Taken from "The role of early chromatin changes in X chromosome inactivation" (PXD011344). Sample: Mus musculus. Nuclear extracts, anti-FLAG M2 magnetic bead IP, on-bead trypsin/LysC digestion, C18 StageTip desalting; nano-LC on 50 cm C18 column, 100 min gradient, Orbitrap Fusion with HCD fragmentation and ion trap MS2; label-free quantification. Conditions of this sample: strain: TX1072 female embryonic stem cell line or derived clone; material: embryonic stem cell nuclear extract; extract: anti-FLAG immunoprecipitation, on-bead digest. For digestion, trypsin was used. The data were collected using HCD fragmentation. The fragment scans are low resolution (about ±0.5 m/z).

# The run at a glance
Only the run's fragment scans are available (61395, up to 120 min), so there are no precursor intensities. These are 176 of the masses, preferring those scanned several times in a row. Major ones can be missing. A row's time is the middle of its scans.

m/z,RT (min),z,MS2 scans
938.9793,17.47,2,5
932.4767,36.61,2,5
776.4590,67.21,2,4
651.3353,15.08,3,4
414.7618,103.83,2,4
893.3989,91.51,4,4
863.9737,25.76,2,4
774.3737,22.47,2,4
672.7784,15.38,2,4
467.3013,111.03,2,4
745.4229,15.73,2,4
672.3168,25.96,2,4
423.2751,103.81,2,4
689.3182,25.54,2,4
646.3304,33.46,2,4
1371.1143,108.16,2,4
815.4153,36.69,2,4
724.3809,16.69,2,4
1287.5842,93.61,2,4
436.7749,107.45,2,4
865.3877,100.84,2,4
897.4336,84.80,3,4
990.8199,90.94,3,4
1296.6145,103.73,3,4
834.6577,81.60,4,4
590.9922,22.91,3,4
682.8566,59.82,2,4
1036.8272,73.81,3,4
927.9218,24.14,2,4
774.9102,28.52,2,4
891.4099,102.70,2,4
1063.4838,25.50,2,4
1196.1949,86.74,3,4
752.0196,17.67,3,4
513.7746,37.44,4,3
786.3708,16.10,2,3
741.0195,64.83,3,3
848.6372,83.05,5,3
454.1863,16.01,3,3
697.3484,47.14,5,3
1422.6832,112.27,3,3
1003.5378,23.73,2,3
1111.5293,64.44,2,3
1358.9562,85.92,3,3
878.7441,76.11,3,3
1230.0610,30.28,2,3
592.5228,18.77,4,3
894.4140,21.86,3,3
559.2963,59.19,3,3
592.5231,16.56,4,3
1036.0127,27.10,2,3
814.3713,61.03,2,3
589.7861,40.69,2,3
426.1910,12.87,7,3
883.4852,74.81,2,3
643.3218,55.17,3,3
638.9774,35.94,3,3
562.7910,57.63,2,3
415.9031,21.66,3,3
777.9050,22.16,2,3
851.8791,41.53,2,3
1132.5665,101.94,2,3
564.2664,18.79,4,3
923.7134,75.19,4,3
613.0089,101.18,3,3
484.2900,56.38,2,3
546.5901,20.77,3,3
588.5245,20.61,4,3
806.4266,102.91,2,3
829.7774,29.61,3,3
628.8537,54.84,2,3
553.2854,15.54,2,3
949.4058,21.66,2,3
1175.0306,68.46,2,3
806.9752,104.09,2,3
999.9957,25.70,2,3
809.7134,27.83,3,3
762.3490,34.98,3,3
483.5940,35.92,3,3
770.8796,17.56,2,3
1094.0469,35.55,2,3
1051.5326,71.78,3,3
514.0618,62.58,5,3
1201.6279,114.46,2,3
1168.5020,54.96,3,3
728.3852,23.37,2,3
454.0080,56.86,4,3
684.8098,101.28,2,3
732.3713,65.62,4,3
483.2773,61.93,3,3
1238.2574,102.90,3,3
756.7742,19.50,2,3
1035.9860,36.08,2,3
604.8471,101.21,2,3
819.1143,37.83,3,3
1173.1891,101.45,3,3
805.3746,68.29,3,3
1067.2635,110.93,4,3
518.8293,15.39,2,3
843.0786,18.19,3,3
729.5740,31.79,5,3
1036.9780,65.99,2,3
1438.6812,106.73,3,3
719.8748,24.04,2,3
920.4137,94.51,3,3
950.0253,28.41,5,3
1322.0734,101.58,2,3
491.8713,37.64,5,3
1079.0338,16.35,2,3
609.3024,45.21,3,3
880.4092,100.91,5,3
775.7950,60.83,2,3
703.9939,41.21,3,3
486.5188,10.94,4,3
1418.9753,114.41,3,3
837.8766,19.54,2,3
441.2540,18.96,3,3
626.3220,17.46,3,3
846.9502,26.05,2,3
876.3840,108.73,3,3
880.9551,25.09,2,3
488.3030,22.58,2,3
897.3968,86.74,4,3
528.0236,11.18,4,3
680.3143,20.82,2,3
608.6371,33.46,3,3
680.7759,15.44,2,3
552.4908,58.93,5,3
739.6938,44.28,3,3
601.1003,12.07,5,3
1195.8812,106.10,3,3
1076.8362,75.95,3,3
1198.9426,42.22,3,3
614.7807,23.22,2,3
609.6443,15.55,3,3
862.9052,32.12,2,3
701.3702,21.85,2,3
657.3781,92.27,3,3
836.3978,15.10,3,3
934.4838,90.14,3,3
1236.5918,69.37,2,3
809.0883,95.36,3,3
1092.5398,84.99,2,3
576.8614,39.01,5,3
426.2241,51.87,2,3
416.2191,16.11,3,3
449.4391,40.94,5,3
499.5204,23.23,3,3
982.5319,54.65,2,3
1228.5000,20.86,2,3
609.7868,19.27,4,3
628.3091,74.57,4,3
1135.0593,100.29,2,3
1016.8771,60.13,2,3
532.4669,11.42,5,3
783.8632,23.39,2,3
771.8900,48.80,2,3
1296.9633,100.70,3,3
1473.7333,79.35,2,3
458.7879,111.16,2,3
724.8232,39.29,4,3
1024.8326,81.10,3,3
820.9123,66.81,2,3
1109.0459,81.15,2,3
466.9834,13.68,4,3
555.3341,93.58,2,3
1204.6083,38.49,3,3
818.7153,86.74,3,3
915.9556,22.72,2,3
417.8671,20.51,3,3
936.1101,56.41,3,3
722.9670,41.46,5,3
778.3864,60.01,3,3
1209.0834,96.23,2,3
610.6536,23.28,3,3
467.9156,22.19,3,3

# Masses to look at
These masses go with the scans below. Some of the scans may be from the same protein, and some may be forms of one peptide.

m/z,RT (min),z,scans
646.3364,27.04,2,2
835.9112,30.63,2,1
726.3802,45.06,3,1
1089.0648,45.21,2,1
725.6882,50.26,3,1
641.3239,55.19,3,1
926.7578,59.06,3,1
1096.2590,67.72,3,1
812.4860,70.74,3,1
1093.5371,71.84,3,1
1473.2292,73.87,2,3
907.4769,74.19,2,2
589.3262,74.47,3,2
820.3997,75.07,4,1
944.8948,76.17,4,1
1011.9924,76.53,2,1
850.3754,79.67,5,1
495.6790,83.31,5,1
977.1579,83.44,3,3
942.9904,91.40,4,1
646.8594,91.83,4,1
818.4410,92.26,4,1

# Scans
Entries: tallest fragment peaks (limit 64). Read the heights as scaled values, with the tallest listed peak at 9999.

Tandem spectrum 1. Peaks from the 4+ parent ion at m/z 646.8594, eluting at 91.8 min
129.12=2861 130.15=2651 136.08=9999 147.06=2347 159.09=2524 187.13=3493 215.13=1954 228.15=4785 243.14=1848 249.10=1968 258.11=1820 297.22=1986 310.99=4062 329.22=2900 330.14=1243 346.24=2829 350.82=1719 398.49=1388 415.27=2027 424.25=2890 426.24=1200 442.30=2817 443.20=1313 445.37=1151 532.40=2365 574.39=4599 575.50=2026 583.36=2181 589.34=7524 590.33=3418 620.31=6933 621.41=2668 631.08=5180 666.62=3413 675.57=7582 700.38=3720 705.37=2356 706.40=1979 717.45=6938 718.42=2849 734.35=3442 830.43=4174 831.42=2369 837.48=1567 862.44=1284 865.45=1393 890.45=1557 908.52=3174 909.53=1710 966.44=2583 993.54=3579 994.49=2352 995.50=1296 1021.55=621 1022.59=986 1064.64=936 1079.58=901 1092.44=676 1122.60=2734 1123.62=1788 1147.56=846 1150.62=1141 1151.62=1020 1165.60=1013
Likeliest peptide: VQTLPAKPSAATLALEYLQGWAQK (0.99)
From: Cholesin (Chlsn, Q9CXL3)
Ions assigned: 136.08: Y immonium | 675.57: b14^2+ | 589.34: y5 | 717.45: y6 | 631.08: b13-H2O^2+ | 228.15: b2 | 574.39: b12-H2O^2+ | 830.43: y7 | 700.38: y6-NH3 | 993.54: y8 | 590.33: y5 isotope | 666.62: b14-H2O^2+ | 329.22: b3 | 424.25: b4-H2O | 129.12: y1-H2O | 718.42: y6 isotope | 346.24: y3 | 442.30: b4 | 1122.60: y9 | 159.09: W immonium | 831.42: y7 isotope | 532.40: y4 | 994.49: y8 isotope | 147.06: y1 | 583.36: b12^2+ | 1123.62: y9 isotope | 1165.60: b12 | 1064.64: b11

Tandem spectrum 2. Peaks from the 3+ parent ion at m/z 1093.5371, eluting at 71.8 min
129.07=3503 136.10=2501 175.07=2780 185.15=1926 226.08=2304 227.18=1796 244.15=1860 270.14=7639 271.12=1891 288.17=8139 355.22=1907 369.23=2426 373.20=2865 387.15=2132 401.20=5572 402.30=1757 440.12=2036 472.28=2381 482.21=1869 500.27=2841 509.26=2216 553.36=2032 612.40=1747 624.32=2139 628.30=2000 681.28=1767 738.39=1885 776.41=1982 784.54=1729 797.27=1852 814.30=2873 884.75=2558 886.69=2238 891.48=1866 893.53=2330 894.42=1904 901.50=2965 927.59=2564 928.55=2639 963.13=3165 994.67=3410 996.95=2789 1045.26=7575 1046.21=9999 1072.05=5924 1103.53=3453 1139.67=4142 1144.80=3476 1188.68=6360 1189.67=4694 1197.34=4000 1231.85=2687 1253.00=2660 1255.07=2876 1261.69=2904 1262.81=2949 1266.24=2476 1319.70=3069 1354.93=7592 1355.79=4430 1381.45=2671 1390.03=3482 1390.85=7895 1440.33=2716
Likeliest peptide: SSIIVAADESTISW[Dioxidation]GPSPTFGELGYGDHKPK (0.80) / another sequence or form (0.20)
From: Protein RCC2 (Rcc2, Q8BK67), if the peptide is right
Ions assigned: 1046.21: y19^2+ | 288.17: b3 | 270.14: b3-H2O | 1354.93: y25^2+ | 1045.26: b30^3+ | 401.20: b4 | 1197.34: y22^2+ | 129.07: y1-H2O | 1390.03: y26^2+ | 1103.53: y20^2+ | 901.50: y8 | 1261.69: y23^2+ | 373.20: a4 | 500.27: b5 | 175.07: b2 | 136.10: Y immonium | 472.28: a5 | 226.08: y2-H2O | 509.26: y4 | 624.32: y5 | 553.36: b6-H2O | 355.22: y3-NH3 | 482.21: b5-H2O | 244.15: y2 | 681.28: y6 | 402.30: b4 isotope

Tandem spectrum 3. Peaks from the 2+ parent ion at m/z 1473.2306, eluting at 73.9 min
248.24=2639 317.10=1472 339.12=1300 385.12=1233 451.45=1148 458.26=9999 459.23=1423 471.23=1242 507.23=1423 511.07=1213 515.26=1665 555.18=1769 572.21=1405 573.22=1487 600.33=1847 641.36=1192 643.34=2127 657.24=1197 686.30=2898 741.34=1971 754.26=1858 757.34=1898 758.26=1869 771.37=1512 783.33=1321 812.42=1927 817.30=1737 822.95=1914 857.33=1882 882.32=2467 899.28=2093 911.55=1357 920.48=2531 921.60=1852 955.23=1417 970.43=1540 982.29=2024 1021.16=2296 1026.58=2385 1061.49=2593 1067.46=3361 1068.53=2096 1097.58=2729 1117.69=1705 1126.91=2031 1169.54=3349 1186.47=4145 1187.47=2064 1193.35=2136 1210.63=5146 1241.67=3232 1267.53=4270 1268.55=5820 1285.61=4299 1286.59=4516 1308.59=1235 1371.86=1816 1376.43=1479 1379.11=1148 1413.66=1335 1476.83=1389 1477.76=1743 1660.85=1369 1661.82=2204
Likeliest peptide: MGQLGLGNQTDAVPSPAQIM[Oxidation]YNGQPITK (0.99)
From: Protein RCC2 (Rcc2, Q8BK67)
Ions assigned: 458.26: y4 | 1268.55: b13-NH3 | 1285.61: b13 | 1267.53: b13-H2O | 1186.47: b12 | 1067.46: y9 | 1169.54: b12-NH3 | 1097.58: b11-H2O | 248.24: y2 | 920.48: y8 | 882.32: b9-NH3 | 643.34: y6 | 1068.53: y9 isotope | 899.28: b9 | 1187.47: b12 isotope | 757.34: y7 | 754.26: b8-NH3 | 921.60: y8 isotope | 600.33: b6 | 771.37: b8 | 317.10: b3 | 572.21: a6 | 1476.83: y13 | 1660.85: y15 | 1308.59: y11 | 657.24: b7 | 1379.11: y26^2+

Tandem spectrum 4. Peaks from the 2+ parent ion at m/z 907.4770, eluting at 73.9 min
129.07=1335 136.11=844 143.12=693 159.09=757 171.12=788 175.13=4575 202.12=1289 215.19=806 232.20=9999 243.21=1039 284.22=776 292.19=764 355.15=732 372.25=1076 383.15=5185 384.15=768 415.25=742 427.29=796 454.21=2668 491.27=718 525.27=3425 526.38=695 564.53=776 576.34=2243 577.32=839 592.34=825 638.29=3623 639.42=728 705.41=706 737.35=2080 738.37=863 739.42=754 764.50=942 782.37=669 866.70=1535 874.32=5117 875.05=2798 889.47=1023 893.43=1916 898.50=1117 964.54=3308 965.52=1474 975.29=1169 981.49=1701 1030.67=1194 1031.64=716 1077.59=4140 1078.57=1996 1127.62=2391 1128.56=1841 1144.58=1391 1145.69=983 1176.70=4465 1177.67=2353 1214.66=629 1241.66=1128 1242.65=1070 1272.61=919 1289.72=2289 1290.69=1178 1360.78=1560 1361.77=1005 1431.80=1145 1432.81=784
Likeliest peptide: LIEALSHEAIVLAAC[Trioxidation]GR (0.90)
From: Protein RCC2 (Rcc2, Q8BK67)
Ions assigned: 232.20: y2 | 383.15: y3 | 175.13: y1 | 1176.70: b11 | 1077.59: b10 | 638.29: y6 | 525.27: y5 | 964.54: b9 | 454.21: y4 | 1177.67: b11 isotope | 1289.72: b12 | 737.35: y7 | 1078.57: b10 isotope | 893.43: b8 | 1360.78: b13 | 965.52: b9 isotope | 1290.69: b12 isotope | 1431.80: b14 | 898.50: parent-H2O^2+ | 1361.77: b13 isotope | 764.50: b7 | 738.37: y7 isotope | 215.19: y2-NH3 | 427.29: b4 | 1432.81: b14 isotope | 384.15: y3 isotope | 639.42: y6 isotope | 526.38: y5 isotope

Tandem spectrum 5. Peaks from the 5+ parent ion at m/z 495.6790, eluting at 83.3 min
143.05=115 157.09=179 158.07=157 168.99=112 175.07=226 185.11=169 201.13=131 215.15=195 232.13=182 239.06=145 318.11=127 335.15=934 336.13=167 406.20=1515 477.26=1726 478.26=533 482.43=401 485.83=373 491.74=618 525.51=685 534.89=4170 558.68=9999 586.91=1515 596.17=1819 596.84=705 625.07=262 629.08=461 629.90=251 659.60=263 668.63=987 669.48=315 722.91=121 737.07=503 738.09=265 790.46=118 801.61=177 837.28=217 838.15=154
Likeliest peptide: RVEAPRLIEALSHEAIVLAACGR (0.99)
From: Protein RCC2 (Rcc2, Q8BK67)
Ions assigned: 558.68: b15^3+ | 534.89: b14^3+ | 596.17: b16^3+ | 477.26: y5 | 406.20: y4 | 668.63: b12^2+ | 335.15: y3 | 478.26: y5 isotope | 737.07: b13^2+ | 659.60: b12-H2O^2+ | 625.07: b11^2+ | 175.07: y1

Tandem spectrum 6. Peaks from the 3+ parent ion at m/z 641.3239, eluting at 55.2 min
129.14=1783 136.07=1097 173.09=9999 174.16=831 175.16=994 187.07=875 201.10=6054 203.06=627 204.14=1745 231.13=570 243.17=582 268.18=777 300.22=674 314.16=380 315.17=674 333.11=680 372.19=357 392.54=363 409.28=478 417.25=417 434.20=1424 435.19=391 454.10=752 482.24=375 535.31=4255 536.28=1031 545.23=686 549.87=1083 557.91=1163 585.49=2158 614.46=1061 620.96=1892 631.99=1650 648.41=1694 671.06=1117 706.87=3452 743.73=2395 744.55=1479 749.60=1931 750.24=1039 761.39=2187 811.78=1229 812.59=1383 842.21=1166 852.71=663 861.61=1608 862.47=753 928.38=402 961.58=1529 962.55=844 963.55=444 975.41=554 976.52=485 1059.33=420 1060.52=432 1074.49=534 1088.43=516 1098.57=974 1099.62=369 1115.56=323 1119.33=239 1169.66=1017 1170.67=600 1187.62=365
Likeliest peptide: TVVSGSC[Trioxidation]AAHSLLITTEGK (0.40) / another sequence or form (0.60)
From: Protein RCC2 (Rcc2, Q8BK67), if the peptide is right
Ions assigned: 173.09: a2 | 201.10: b2 | 535.31: y5 | 761.39: y7 | 585.49: y11^2+ | 620.96: y12^2+ | 129.14: y1-H2O | 204.14: y2 | 648.41: y6 | 861.61: y17^2+ | 961.58: y9 | 434.20: y4 | 811.78: y16^2+ | 549.87: y10^2+ | 536.28: y5 isotope | 1169.66: y11 | 1098.57: y10 | 187.07: y2-NH3 | 962.55: y9 isotope | 268.18: y5^2+ | 333.11: y3 | 300.22: b3 | 315.17: y3-H2O | 1170.67: y11 isotope | 417.25: y4-NH3 | 435.19: y4 isotope | 1099.62: y10 isotope

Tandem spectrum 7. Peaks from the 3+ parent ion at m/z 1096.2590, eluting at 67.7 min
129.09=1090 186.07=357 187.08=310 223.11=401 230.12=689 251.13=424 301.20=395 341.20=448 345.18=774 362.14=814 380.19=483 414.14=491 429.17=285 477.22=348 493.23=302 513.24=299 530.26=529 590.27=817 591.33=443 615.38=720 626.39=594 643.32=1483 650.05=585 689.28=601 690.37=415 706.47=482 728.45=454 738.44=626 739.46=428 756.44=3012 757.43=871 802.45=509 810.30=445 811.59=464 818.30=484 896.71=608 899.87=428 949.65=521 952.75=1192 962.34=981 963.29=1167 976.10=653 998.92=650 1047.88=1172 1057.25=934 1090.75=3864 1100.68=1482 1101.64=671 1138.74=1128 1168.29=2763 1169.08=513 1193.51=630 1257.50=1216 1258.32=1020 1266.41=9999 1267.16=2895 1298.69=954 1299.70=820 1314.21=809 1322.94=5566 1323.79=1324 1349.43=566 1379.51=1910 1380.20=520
Likeliest peptide: TKDGQILPVPNVVVRDVACGANHTLVLDSQK (0.90)
From: Protein RCC2 (Rcc2, Q8BK67)
Ions assigned: 1266.41: y24^2+ | 1322.94: y25^2+ | 756.44: b7 | 1168.29: y22^2+ | 1379.51: y26^2+ | 643.32: b6 | 1047.88: b30^3+ | 963.29: y18^2+ | 129.09: y1-H2O | 757.43: b7 isotope | 590.27: y5 | 362.14: y3 | 230.12: b2 | 738.44: b7-H2O | 689.28: y6 | 626.39: b6-NH3 | 1349.43: b26^2+ | 530.26: b5 | 802.45: y7 | 728.45: a7 | 477.22: y4 | 513.24: b5-NH3

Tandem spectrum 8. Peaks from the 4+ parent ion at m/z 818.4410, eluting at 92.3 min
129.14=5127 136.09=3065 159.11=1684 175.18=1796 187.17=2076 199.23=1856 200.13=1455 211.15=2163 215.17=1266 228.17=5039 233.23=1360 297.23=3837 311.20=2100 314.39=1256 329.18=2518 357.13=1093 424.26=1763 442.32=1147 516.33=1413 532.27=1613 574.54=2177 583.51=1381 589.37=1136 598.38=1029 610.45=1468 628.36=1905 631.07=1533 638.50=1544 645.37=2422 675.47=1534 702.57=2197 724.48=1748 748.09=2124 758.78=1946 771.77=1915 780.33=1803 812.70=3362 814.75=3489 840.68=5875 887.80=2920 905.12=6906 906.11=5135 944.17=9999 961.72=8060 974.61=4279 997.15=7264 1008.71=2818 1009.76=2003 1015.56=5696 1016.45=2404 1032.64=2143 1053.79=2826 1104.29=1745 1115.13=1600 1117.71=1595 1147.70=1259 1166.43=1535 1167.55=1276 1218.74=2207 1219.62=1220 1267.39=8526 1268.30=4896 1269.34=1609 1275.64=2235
Compared with scan 1, the neutral mass is about 686.33 Da heavier. Recurring here: scan 1's b2, b3, b4, b12^2+ and b14^2+. Moved by the same mass: that scan's y3 to 1032.64 (y8 here), y5 to 1275.64 (y10 here).
Likeliest peptide: VQTLPAKPSAATLALEYLQGWAQKQESWR (0.99)
From: Cholesin (Chlsn, Q9CXL3)
Ions assigned: 944.17: y25^3+ | 1267.39: y22^2+ | 961.72: y15^2+ | 997.15: y16^2+ | 905.12: y14^2+ | 840.68: y13^2+ | 1015.56: y27^3+ or y8-NH3 | 228.17: b2 | 812.70: y21^3+ | 136.09: Y immonium | 1053.79: y17^2+ | 329.18: b3 | 1275.64: y10 | 1218.74: y21^2+ or y9 | 702.57: y11^2+ | 211.15: b2-NH3 | 1032.64: y8 | 311.20: b3-H2O | 175.18: y1 | 424.26: b4-H2O | 1104.29: y18^2+ | 159.11: W immonium | 638.50: y10^2+ | 675.47: b14^2+ | 610.45: b6 | 583.51: b12^2+ | 1147.70: b12-H2O | 442.32: b4

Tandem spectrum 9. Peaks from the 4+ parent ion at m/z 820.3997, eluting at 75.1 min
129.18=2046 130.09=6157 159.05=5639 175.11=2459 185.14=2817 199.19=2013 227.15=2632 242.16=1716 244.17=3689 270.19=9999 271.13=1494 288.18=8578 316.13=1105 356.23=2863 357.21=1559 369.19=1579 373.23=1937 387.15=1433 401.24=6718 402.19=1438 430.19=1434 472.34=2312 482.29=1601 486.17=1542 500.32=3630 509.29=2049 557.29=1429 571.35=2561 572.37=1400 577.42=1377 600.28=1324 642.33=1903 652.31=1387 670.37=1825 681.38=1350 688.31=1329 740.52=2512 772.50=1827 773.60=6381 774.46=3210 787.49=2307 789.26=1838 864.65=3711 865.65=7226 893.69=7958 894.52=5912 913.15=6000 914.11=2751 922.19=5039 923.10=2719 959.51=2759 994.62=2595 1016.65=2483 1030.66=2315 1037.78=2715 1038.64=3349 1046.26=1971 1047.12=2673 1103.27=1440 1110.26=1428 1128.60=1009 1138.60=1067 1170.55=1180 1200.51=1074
Likeliest peptide: SSIIVAADESTISW[Dioxidation]GPSPTFGELGYGDHKPK (0.80) / another sequence or form (0.20)
From: Protein RCC2 (Rcc2, Q8BK67), if the peptide is right
Ions assigned: 270.19: b3-H2O | 288.18: b3 | 893.69: y17^2+ | 865.65: y16^2+ | 401.24: b4 | 773.60: y14^2+ | 244.17: y2 | 500.32: b5 | 227.15: y2-NH3 | 571.35: b6 | 175.11: b2 | 472.34: a5 | 509.29: y4 | 129.18: y1-H2O | 373.23: a4 | 642.33: b7 | 482.29: b5-H2O | 1103.27: y20^2+ | 402.19: b4 isotope | 577.42: y16^3+ | 681.38: y6 | 1200.51: y11

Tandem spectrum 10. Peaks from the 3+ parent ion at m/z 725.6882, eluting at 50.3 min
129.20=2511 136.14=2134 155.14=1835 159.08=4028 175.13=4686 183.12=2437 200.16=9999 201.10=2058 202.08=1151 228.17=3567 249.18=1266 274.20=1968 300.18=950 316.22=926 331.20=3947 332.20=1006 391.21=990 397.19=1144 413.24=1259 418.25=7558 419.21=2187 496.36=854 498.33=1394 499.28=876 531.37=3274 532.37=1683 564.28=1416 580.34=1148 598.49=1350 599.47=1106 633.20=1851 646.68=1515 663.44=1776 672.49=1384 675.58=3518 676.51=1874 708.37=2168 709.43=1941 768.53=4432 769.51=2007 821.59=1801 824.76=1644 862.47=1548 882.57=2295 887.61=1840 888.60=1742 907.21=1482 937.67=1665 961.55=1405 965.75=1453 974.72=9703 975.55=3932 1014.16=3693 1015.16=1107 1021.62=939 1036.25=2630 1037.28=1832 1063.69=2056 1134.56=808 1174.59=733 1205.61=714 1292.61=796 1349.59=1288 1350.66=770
Likeliest peptide: NLGQNLWGPHRYGC[Trioxidation]LSGVR (0.80) / another sequence or form (0.20)
From: Protein RCC2 (Rcc2, Q8BK67), if the peptide is right
Ions assigned: 200.16: a2 | 974.72: y17^2+ | 418.25: y4 | 175.13: y1 | 768.53: y13^2+ | 159.08: W immonium | 331.20: y3 | 228.17: b2 | 675.58: y12^2+ | 531.37: y5 | 419.21: y4 isotope | 136.14: Y immonium | 274.20: y2 | 646.68: y11^2+ | 598.49: y10^2+ | 1349.59: y12 | 413.24: b4 | 1292.61: y11 | 1350.66: y12 isotope

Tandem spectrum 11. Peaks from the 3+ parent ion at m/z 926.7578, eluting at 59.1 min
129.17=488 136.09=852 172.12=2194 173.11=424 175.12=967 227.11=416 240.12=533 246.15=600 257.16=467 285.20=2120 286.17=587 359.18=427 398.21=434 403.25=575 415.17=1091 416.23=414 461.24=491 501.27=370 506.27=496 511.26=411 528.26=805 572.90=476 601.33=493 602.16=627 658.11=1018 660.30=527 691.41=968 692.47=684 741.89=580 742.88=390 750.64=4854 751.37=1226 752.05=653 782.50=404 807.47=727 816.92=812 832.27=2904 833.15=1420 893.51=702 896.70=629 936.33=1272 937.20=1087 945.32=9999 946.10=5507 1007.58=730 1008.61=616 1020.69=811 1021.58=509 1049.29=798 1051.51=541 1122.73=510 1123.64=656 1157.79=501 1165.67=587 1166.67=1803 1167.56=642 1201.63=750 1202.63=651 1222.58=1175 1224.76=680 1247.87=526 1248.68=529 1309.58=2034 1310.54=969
Likeliest peptide: GNLYSFGC[Trioxidation]PEYGQLGHNSDGKFIAR (0.90)
From: Protein RCC2 (Rcc2, Q8BK67)
Ions assigned: 945.32: y17^2+ | 750.64: y14^2+ | 832.27: y15^2+ or y22^3+ | 172.12: b2 | 285.20: b3 | 658.11: y12^2+ | 691.41: y6 | 175.12: y1 | 136.09: Y immonium | 1020.69: y18^2+ | 1201.63: y11 | 1007.58: y9 | 893.51: y8 | 1202.63: y11 isotope | 896.70: y16^2+ | 246.15: y2 | 1122.73: y20^2+ | 506.27: y4 | 601.33: y11^2+ | 572.90: y10^2+ | 257.16: a3 | 359.18: y3

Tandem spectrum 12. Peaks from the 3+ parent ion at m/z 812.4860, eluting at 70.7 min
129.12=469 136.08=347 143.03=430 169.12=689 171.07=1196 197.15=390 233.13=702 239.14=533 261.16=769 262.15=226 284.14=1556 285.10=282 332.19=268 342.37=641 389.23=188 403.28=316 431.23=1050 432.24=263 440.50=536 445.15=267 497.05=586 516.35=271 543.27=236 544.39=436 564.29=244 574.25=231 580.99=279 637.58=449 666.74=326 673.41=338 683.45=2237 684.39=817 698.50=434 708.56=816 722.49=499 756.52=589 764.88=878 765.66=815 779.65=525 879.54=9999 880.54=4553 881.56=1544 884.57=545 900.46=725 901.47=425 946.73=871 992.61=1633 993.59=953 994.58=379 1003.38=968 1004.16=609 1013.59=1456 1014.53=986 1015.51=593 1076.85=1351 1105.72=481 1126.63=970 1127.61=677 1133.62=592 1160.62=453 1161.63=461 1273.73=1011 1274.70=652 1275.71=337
Likeliest peptide: VAIFIEKTKDGQILPVPNVVVR (0.90)
From: Protein RCC2 (Rcc2, Q8BK67)
Ions assigned: 879.54: y8 | 880.54: y8 isotope | 683.45: y6 | 992.61: y9 | 284.14: b3 | 1013.59: b9-NH3 | 1076.85: y19^2+ | 171.07: b2 | 431.23: b4 | 1273.73: y12-NH3 | 1014.53: b9-NH3 isotope | 1003.38: y18^2+ | 993.59: y9 isotope | 946.73: y17^2+ | 684.39: y6 isotope | 1274.70: y12-NH3 isotope | 342.37: y6^2+ | 884.57: b8-H2O | 722.49: b13^2+ | 1105.72: y10 | 544.39: b5 | 673.41: b6 | 403.28: a4 | 432.24: b4 isotope

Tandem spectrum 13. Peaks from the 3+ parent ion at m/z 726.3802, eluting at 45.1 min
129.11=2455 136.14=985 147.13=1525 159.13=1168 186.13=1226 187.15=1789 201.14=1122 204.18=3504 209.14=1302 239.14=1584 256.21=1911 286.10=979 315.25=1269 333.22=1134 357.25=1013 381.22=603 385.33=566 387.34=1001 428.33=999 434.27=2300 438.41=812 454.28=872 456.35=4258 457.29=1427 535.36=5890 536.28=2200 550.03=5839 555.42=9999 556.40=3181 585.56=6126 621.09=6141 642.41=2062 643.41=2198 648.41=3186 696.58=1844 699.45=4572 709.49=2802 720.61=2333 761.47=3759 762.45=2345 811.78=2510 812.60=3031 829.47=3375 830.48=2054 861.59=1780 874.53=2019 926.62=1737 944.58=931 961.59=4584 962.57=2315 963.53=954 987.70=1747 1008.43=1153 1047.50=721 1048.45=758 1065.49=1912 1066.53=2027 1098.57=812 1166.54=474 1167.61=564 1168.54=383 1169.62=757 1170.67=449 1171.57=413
Likeliest peptide: VRTVVSGSC[Trioxidation]AAHSLLITTEGK (0.85) / another sequence or form (0.15)
From: Protein RCC2 (Rcc2, Q8BK67)
Ions assigned: 555.42: b5 | 621.09: y12^2+ | 585.56: y11^2+ | 535.36: y5 | 550.03: y10^2+ | 961.59: y9 | 699.45: b7 | 456.35: b4 | 761.47: y7 | 204.18: y2 | 648.41: y6 | 556.40: b5 isotope | 811.78: y16^2+ | 762.45: y7 isotope | 720.61: parent-H2O^3+ | 962.57: y9 isotope | 434.27: y4 | 536.28: y5 isotope | 643.41: b13-H2O^2+ | 642.41: b6 | 874.53: y8 | 256.21: b2 | 696.58: y13^2+ | 187.15: y2-NH3 | 861.59: y17^2+ | 987.70: b19^2+ | 239.14: b2-NH3 | 147.13: y1 | 457.29: b4 isotope | 315.25: y3-H2O | 186.13: y2-H2O | 1008.43: b10 | 333.22: y3 | 357.25: b3 | 428.33: a4 | 944.58: y9-NH3 | 1098.57: y10 | 1169.62: y11 | 381.22: y7^2+ | 1170.67: y11 isotope

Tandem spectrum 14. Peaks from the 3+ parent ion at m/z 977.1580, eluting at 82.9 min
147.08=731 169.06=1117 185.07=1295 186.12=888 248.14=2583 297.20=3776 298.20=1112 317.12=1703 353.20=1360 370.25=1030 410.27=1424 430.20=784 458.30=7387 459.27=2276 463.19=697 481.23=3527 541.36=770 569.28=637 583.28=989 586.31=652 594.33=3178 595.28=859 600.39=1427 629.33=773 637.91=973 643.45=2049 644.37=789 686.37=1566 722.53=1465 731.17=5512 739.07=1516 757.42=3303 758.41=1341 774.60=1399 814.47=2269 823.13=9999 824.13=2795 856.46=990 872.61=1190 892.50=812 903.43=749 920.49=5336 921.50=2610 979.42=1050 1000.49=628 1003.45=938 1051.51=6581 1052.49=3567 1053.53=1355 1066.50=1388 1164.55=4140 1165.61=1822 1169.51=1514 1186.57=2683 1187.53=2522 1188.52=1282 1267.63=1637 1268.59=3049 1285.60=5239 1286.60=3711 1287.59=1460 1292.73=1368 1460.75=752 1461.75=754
Against scan 3, the neutral mass is about 15.99 Da lighter. The peaks in common include scan 3's b6, b12, b13, y2, y4, y6, y7 and y8. Moved by the same mass: scan 3's y9 to 1051.51, y11 to 1292.73, y13 to 1460.75.
Likeliest peptide: MGQLGLGNQTDAVPSPAQIMYNGQPITK (0.99)
From: Protein RCC2 (Rcc2, Q8BK67)
Ions assigned: 823.13: y15^2+ | 458.30: y4 | 1051.51: y9 | 731.17: y13^2+ | 920.49: y8 | 1285.60: b13 | 1164.55: y10 | 1286.60: b13 isotope | 1052.49: y9 isotope | 757.42: y7 | 1268.59: b13-NH3 | 1186.57: b12 | 921.50: y8 isotope | 248.14: y2 | 1187.53: b12 isotope | 643.45: y6 | 317.12: b3 | 1267.63: b13-H2O | 1169.51: b12-NH3 | 600.39: b6 | 774.60: y14^2+ | 1292.73: y11 | 758.41: y7 isotope | 872.61: y16^2+ | 583.28: b6-NH3 or y10^2+ | 644.37: y6 isotope | 430.20: b4 | 629.33: a7 | 1461.75: y13 isotope | 1460.75: y13 | 903.43: y8-NH3 | 147.08: y1 | 586.31: y5 | 569.28: y5-NH3 | 1000.49: b10

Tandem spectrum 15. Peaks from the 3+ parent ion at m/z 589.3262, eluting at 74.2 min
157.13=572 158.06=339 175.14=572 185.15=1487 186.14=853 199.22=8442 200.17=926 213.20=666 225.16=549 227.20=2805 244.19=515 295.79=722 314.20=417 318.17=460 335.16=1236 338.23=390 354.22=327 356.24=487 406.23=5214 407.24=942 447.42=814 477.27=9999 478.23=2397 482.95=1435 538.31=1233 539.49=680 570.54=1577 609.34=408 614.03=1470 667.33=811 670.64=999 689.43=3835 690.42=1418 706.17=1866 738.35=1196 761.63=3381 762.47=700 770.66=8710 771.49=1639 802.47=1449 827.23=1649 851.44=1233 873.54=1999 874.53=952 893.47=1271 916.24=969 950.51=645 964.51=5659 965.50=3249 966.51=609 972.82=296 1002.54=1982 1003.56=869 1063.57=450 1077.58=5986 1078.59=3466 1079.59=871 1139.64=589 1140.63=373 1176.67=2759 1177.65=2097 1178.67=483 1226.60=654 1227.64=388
Compared with scan 4, this peptide measures about 47.98 Da lighter. Recurring here: scan 4's b8, b9, b10, b11 and y1. Moved by the same mass: scan 4's y3 to 335.16, y4 to 406.23, y5 to 477.27, y7 to 689.43.
Likeliest peptide: LIEALSHEAIVLAACGR (0.99)
From: Protein RCC2 (Rcc2, Q8BK67)
Ions assigned: 477.27: y5 | 770.66: y15^2+ | 199.22: a2 | 1077.58: b10 | 964.51: b9 | 406.23: y4 | 689.43: y7 | 1078.59: b10 isotope | 761.63: y15-H2O^2+ | 965.50: b9 isotope | 227.20: b2 | 1176.67: b11 | 478.23: y5 isotope | 1177.65: b11 isotope | 873.54: y9 | 1002.54: y10 | 706.17: y14^2+ | 827.23: y16^2+ | 570.54: y11^2+ | 614.03: y12^2+ | 802.47: y8 | 482.95: b9^2+ | 690.42: y7 isotope | 893.47: b8 | 335.16: y3 | 670.64: y13^2+ | 874.53: y9 isotope | 407.24: y4 isotope | 1003.56: y10 isotope | 447.42: b8^2+ or y13^3+ | 295.79: y6^2+ | 1226.60: y12 | 1139.64: y11 | 157.13: y1-H2O | 175.14: y1 | 356.24: b3 | 318.17: y3-NH3 | 314.20: b6^2+ | 609.34: b6-H2O | 338.23: b3-H2O | 1227.64: y12 isotope | 1140.63: y11 isotope

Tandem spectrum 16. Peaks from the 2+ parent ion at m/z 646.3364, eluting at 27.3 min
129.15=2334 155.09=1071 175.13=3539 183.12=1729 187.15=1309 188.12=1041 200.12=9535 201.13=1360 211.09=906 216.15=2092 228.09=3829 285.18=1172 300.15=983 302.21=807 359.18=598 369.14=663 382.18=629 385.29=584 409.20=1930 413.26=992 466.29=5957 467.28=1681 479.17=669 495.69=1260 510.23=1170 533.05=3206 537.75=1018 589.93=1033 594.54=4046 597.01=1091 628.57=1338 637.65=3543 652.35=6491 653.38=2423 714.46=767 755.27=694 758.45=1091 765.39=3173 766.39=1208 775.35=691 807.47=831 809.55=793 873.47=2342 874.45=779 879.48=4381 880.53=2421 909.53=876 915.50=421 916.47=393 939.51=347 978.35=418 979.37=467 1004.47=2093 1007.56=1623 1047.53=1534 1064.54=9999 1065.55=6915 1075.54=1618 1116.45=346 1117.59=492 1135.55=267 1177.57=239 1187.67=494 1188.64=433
Likeliest peptide: NLGQNLWGPHR (0.99)
From: Protein RCC2 (Rcc2, Q8BK67)
Ions assigned: 1064.54: y9 | 200.12: a2 | 1065.55: y9 isotope | 652.35: y5 | 466.29: y4 | 879.48: y7 | 228.09: b2 | 637.65: parent-H2O^2+ | 175.13: y1 | 533.05: y9^2+ | 765.39: y6 | 653.38: y5 isotope | 880.53: y7 isotope | 409.20: y3 | 467.28: y4 isotope | 1007.56: y8 | 1047.53: y9-NH3 | 766.39: y6 isotope | 285.18: b3 | 510.23: b5-NH3 | 413.26: b4 | 211.09: b2-NH3 | 809.55: b7-NH3 | 385.29: a4 | 1117.59: b10 | 1177.57: y10

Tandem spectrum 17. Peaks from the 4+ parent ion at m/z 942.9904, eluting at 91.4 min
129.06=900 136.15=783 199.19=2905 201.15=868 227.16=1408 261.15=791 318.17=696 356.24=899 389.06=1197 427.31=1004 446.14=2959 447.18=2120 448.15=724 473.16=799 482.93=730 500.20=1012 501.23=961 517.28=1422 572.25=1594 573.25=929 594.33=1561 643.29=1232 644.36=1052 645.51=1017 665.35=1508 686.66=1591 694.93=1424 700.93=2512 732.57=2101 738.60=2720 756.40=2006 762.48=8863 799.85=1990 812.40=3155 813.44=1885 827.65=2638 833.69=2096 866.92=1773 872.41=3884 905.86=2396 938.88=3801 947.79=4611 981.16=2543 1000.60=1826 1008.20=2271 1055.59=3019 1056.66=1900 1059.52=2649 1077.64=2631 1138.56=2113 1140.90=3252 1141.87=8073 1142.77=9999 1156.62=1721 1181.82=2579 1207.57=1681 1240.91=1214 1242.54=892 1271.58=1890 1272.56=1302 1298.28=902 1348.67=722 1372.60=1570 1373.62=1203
Against scan 15, this peptide measures about 2002.98 Da heavier. Shared peaks include that scan's b2, b3, b9^2+ and b10.
Likeliest peptide: LIEALSHEAIVLAACGRNHTLALTDTGSVFAFGENK (0.99)
From: Protein RCC2 (Rcc2, Q8BK67)
Ions assigned: 1142.77: b22^2+ | 762.48: b22^3+ | 938.88: parent-H2O^4+ | 812.40: y7 | 1055.59: y10 | 199.19: a2 | 738.60: b21^3+ | 1059.52: b10-H2O or b31^3+ | 827.65: y24^3+ or b24-H2O^3+ | 1077.64: b10 | 1181.82: y34^3+ | 700.93: b20^3+ | 1138.56: y11-H2O or y33^3+ | 833.69: b24^3+ | 1056.66: y10 isotope | 1271.58: y12 | 813.44: y7 isotope | 1156.62: y11 | 1372.60: y13 | 594.33: y5 | 665.35: y6 | 227.16: b2 | 1272.56: y12 isotope | 1240.91: y24^2+ or b24-H2O^2+ | 1373.62: y13 isotope | 427.31: b4 | 1298.28: b25-H2O^2+ | 129.06: y1-H2O | 356.24: b3 | 261.15: y2 | 482.93: b9^2+ | 1348.67: b26-H2O^2+

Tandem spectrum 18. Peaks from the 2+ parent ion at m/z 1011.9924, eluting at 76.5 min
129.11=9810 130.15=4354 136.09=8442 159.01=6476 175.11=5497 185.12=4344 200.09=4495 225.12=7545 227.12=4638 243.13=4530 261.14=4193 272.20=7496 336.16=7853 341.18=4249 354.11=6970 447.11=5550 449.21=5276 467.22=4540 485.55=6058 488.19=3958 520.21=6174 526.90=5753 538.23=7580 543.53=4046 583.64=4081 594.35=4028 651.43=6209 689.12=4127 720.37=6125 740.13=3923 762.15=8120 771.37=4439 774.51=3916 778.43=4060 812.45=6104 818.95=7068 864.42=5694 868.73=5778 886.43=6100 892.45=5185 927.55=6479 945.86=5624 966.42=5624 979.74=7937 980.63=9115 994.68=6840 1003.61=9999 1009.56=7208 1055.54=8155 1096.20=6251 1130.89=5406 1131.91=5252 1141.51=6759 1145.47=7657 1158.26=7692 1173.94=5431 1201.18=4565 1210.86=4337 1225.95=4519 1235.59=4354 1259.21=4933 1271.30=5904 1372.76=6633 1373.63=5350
Against scan 17, the neutral mass is about 1745.96 Da lighter. Shared peaks include scan 17's y2, y5, y7, y10 and y13.
Likeliest peptide: N[Deamidated]HTLALTDTGSVFAFGENK (0.98)
From: Protein RCC2 (Rcc2, Q8BK67)
Ions assigned: 129.11: y1-H2O | 1055.54: y10 | 336.16: b3-H2O | 538.23: b5 | 225.12: a2 | 354.11: b3 | 1372.76: y13 | 651.43: b6 | 812.45: y7 | 447.11: y4 | 1373.63: y13 isotope | 449.21: b4-H2O | 467.22: b4 | 243.13: y2-H2O | 261.14: y2 | 594.35: y5

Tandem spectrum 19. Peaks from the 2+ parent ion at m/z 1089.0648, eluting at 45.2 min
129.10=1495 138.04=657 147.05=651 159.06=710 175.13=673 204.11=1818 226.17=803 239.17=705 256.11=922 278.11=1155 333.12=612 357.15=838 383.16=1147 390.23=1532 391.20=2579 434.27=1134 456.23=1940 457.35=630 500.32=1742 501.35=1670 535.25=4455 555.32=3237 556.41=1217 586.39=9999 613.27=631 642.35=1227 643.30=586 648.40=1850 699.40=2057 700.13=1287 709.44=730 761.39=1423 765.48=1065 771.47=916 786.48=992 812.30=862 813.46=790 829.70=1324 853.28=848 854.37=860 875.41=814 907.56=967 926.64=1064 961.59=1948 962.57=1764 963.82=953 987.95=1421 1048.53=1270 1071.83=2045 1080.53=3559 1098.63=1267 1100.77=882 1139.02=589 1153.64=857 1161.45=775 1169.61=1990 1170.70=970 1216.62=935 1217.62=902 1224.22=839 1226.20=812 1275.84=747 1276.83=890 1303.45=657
The same neutral mass as scan 13, in a different charge state and at about the same time. Recurring here: that scan's y2, y3, y4, y5, y6, y7, y10 and y11.
Likeliest peptide: VRTVVSGSC[Trioxidation]AAHSLLITTEGK (0.85) / another sequence or form (0.15)
From: Protein RCC2 (Rcc2, Q8BK67)
Ions assigned: 535.25: y5 | 555.32: b5 | 699.40: b7 | 1169.61: y11 | 961.59: y9 or y19^2+ | 456.23: b4 | 648.40: y6 | 204.11: y2 | 129.10: y1-H2O | 761.39: y7 | 1098.63: y10 | 642.35: b6 | 556.41: b5 isotope | 434.27: y4 | 765.48: b15^2+ | 786.48: b8 | 1170.70: y11 isotope | 1216.62: b12 | 256.11: b2 | 1217.62: b12 isotope | 357.15: b3 | 239.17: b2-NH3 | 1303.45: b13 | 147.05: y1 | 457.35: b4 isotope | 333.12: y3 | 643.30: b6 isotope

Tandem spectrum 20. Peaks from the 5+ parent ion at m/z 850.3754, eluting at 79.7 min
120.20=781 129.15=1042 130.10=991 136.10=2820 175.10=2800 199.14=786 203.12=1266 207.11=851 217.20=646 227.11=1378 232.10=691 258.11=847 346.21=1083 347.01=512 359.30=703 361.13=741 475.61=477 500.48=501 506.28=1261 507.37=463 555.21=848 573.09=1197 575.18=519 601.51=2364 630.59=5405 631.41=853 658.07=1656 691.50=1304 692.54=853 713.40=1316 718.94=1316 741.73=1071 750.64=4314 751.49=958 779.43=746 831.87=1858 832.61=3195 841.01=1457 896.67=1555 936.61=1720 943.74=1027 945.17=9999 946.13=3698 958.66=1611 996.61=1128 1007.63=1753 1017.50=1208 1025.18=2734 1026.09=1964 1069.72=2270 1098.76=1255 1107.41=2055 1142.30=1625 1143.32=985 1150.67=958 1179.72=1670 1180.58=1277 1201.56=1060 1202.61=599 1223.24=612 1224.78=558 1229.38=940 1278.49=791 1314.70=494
Relative to scan 11, this peptide measures about 1469.59 Da heavier. Recurring here: that scan's y9, y10^2+, y11, y11^2+, y12^2+, y14^2+, y16^2+ and y17^2+.
Likeliest peptide: MACGAEFSMLMDCKGNLYSFGCPEYGQLGHNSDGKFIAR (0.99)
From: Protein RCC2 (Rcc2, Q8BK67)
Ions assigned: 945.17: y17^2+ | 750.64: y14^2+ | 136.10: Y immonium | 175.10: y1 | 1025.18: y19^2+ | 601.51: y11^2+ | 1007.63: y9 | 658.07: y12^2+ | 1142.30: y21^2+ | 896.67: y16^2+ | 691.50: y6 | 203.12: b2 | 506.28: y4 | 1098.76: y20^2+ | 573.09: y10^2+ | 996.61: y18^2+ | 1201.56: y11 | 1229.38: b23^2+ or y33^3+ | 120.20: F immonium | 779.43: b8-H2O | 359.30: y3 | 1202.61: y11 isotope | 1314.70: y12 | 507.37: y4 isotope

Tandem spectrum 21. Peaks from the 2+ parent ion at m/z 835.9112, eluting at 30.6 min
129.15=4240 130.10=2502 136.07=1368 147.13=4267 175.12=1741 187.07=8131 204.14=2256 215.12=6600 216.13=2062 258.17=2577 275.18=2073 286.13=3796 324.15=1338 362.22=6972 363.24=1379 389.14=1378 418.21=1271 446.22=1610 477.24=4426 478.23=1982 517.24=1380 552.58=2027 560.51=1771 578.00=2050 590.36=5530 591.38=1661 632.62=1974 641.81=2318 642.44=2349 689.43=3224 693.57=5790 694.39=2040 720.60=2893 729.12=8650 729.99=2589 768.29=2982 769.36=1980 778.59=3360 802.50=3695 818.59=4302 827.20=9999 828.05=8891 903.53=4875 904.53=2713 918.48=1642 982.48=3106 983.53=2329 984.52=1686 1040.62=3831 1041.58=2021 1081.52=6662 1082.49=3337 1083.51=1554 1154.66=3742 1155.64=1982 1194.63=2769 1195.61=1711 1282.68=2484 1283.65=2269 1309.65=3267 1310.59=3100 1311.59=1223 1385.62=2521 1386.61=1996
Against scan 7, this peptide measures about 1615.95 Da lighter. Recurring here: that scan's y3, y4, y5, y6 and y7.
Likeliest peptide: DVACGANHTLVLDSQK (0.99)
From: Protein RCC2 (Rcc2, Q8BK67)
Ions assigned: 827.20: parent-H2O^2+ | 729.12: y14^2+ | 187.07: a2 | 362.22: y3 | 1081.52: b11 | 215.12: b2 | 693.57: y13^2+ | 590.36: y5 | 903.53: y8 | 477.24: y4 | 147.13: y1 | 129.15: y1-H2O | 1040.62: y9 | 286.13: b3 | 1154.66: y10 | 802.50: y7 | 778.59: y15^2+ | 1082.49: b11 isotope | 1309.65: b13 | 689.43: y6 | 982.48: b10 | 1310.59: b13 isotope | 768.29: b8 | 1194.63: b12 | 904.53: y8 isotope | 258.17: a3 or y2-NH3 | 1385.62: y13 | 1282.68: y12 | 983.53: b10 isotope | 641.81: y12^2+ | 1283.65: y12 isotope | 275.18: y2 | 578.00: y10^2+ | 1041.58: y9 isotope | 1386.61: y13 isotope | 1155.64: y10 isotope | 1195.61: b12 isotope | 591.38: y5 isotope | 446.22: b5 | 517.24: b6 | 363.24: y3 isotope | 389.14: b4 | 418.21: a5

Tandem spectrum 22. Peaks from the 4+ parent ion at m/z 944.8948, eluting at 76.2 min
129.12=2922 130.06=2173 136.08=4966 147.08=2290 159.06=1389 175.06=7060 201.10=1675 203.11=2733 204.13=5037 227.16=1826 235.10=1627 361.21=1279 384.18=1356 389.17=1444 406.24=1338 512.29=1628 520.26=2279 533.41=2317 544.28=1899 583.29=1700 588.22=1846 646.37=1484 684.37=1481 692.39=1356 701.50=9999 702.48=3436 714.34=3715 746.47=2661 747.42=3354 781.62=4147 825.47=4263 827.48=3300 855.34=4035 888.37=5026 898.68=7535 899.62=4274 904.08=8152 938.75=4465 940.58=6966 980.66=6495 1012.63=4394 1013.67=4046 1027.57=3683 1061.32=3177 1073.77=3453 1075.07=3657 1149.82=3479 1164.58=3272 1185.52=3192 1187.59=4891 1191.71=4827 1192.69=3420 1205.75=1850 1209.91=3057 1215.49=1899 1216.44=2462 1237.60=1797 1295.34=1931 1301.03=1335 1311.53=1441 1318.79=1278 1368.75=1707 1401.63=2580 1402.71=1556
Likeliest peptide: MACGAEFSMLM[Oxidation]DCKGNLYSFGCPEYGQLGHNSDGK (0.60) / MACGAEFSM[Oxidation]LMDCKGNLYSFGCPEYGQLGHNSDGK (0.35)
Positional isomers that this scan does not fully resolve.
From: Protein RCC2 (Rcc2, Q8BK67)
Ions assigned, taking the likeliest candidate: 701.50: y13^2+ | 898.68: y17^2+ | 175.06: a2 | 940.58: parent-H2O^4+ | 204.13: y2 | 136.08: Y immonium | 1012.63: y10 | 825.47: y23^3+ | 781.62: y15^2+ | 714.34: y7 | 827.48: y8 | 129.12: y1-H2O | 203.11: b2 | 1401.63: y13 | 147.08: y1 | 520.26: y5 | 1295.34: y24^2+ | 588.22: y11^2+ | 1368.75: y25^2+ | 1402.71: y13 isotope | 389.17: y4-NH3 | 692.39: b7-H2O or y13-H2O^2+ | 406.24: y4

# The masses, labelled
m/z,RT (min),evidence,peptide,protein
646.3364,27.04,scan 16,NLGQNLWGPHR,Rcc2
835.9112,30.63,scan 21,DVACGANHTLVLDSQK,Rcc2
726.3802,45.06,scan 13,VRTVVSGSC[Trioxidation]AAHSLLITTEGK,Rcc2
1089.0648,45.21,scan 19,VRTVVSGSC[Trioxidation]AAHSLLITTEGK,Rcc2
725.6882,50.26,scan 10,NLGQNLWGPHRYGC[Trioxidation]LSGVR (uncertain),"Rcc2, if the peptide is right"
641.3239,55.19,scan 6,TVVSGSC[Trioxidation]AAHSLLITTEGK (only a guess),"Rcc2, if the peptide is right"
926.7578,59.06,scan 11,GNLYSFGC[Trioxidation]PEYGQLGHNSDGKFIAR,Rcc2
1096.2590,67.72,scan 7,TKDGQILPVPNVVVRDVACGANHTLVLDSQK,Rcc2
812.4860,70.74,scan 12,VAIFIEKTKDGQILPVPNVVVR,Rcc2
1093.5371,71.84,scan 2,SSIIVAADESTISW[Dioxidation]GPSPTFGELGYGDHKPK (uncertain),"Rcc2, if the peptide is right"
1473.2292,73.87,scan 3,MGQLGLGNQTDAVPSPAQIM[Oxidation]YNGQPITK,Rcc2
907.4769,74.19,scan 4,LIEALSHEAIVLAAC[Trioxidation]GR,Rcc2
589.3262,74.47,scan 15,LIEALSHEAIVLAACGR,Rcc2
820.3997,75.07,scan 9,SSIIVAADESTISW[Dioxidation]GPSPTFGELGYGDHKPK (uncertain),"Rcc2, if the peptide is right"
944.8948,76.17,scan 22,MACGAEFSMLM[Oxidation]DCKGNLYSFGCPEYGQLGHNSDGK (site uncertain),Rcc2
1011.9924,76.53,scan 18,N[Deamidated]HTLALTDTGSVFAFGENK,Rcc2
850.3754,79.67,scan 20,MACGAEFSMLMDCKGNLYSFGCPEYGQLGHNSDGKFIAR,Rcc2
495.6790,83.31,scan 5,RVEAPRLIEALSHEAIVLAACGR,Rcc2
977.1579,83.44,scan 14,MGQLGLGNQTDAVPSPAQIMYNGQPITK,Rcc2
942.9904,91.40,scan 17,LIEALSHEAIVLAACGRNHTLALTDTGSVFAFGENK,Rcc2
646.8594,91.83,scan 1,VQTLPAKPSAATLALEYLQGWAQK,Chlsn
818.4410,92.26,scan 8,VQTLPAKPSAATLALEYLQGWAQKQESWR,Chlsn

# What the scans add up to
- Scans 1 and 8: 2 peptides of Cholesin (Chlsn, Q9CXL3). These scans cover residues 88-116 of its 195 residues.
- Scans 3, 4, 5, 7, 11, 12, 13, 14, 15, 16, 17, 18, 19, 20, 21 and 22: 13 peptides of Protein RCC2 (Rcc2, Q8BK67). These scans cover residues 129-139, 148-168, 187-295 and 310-347 of its 520 residues. Scans 2, 6, 9 and 10 may belong here too.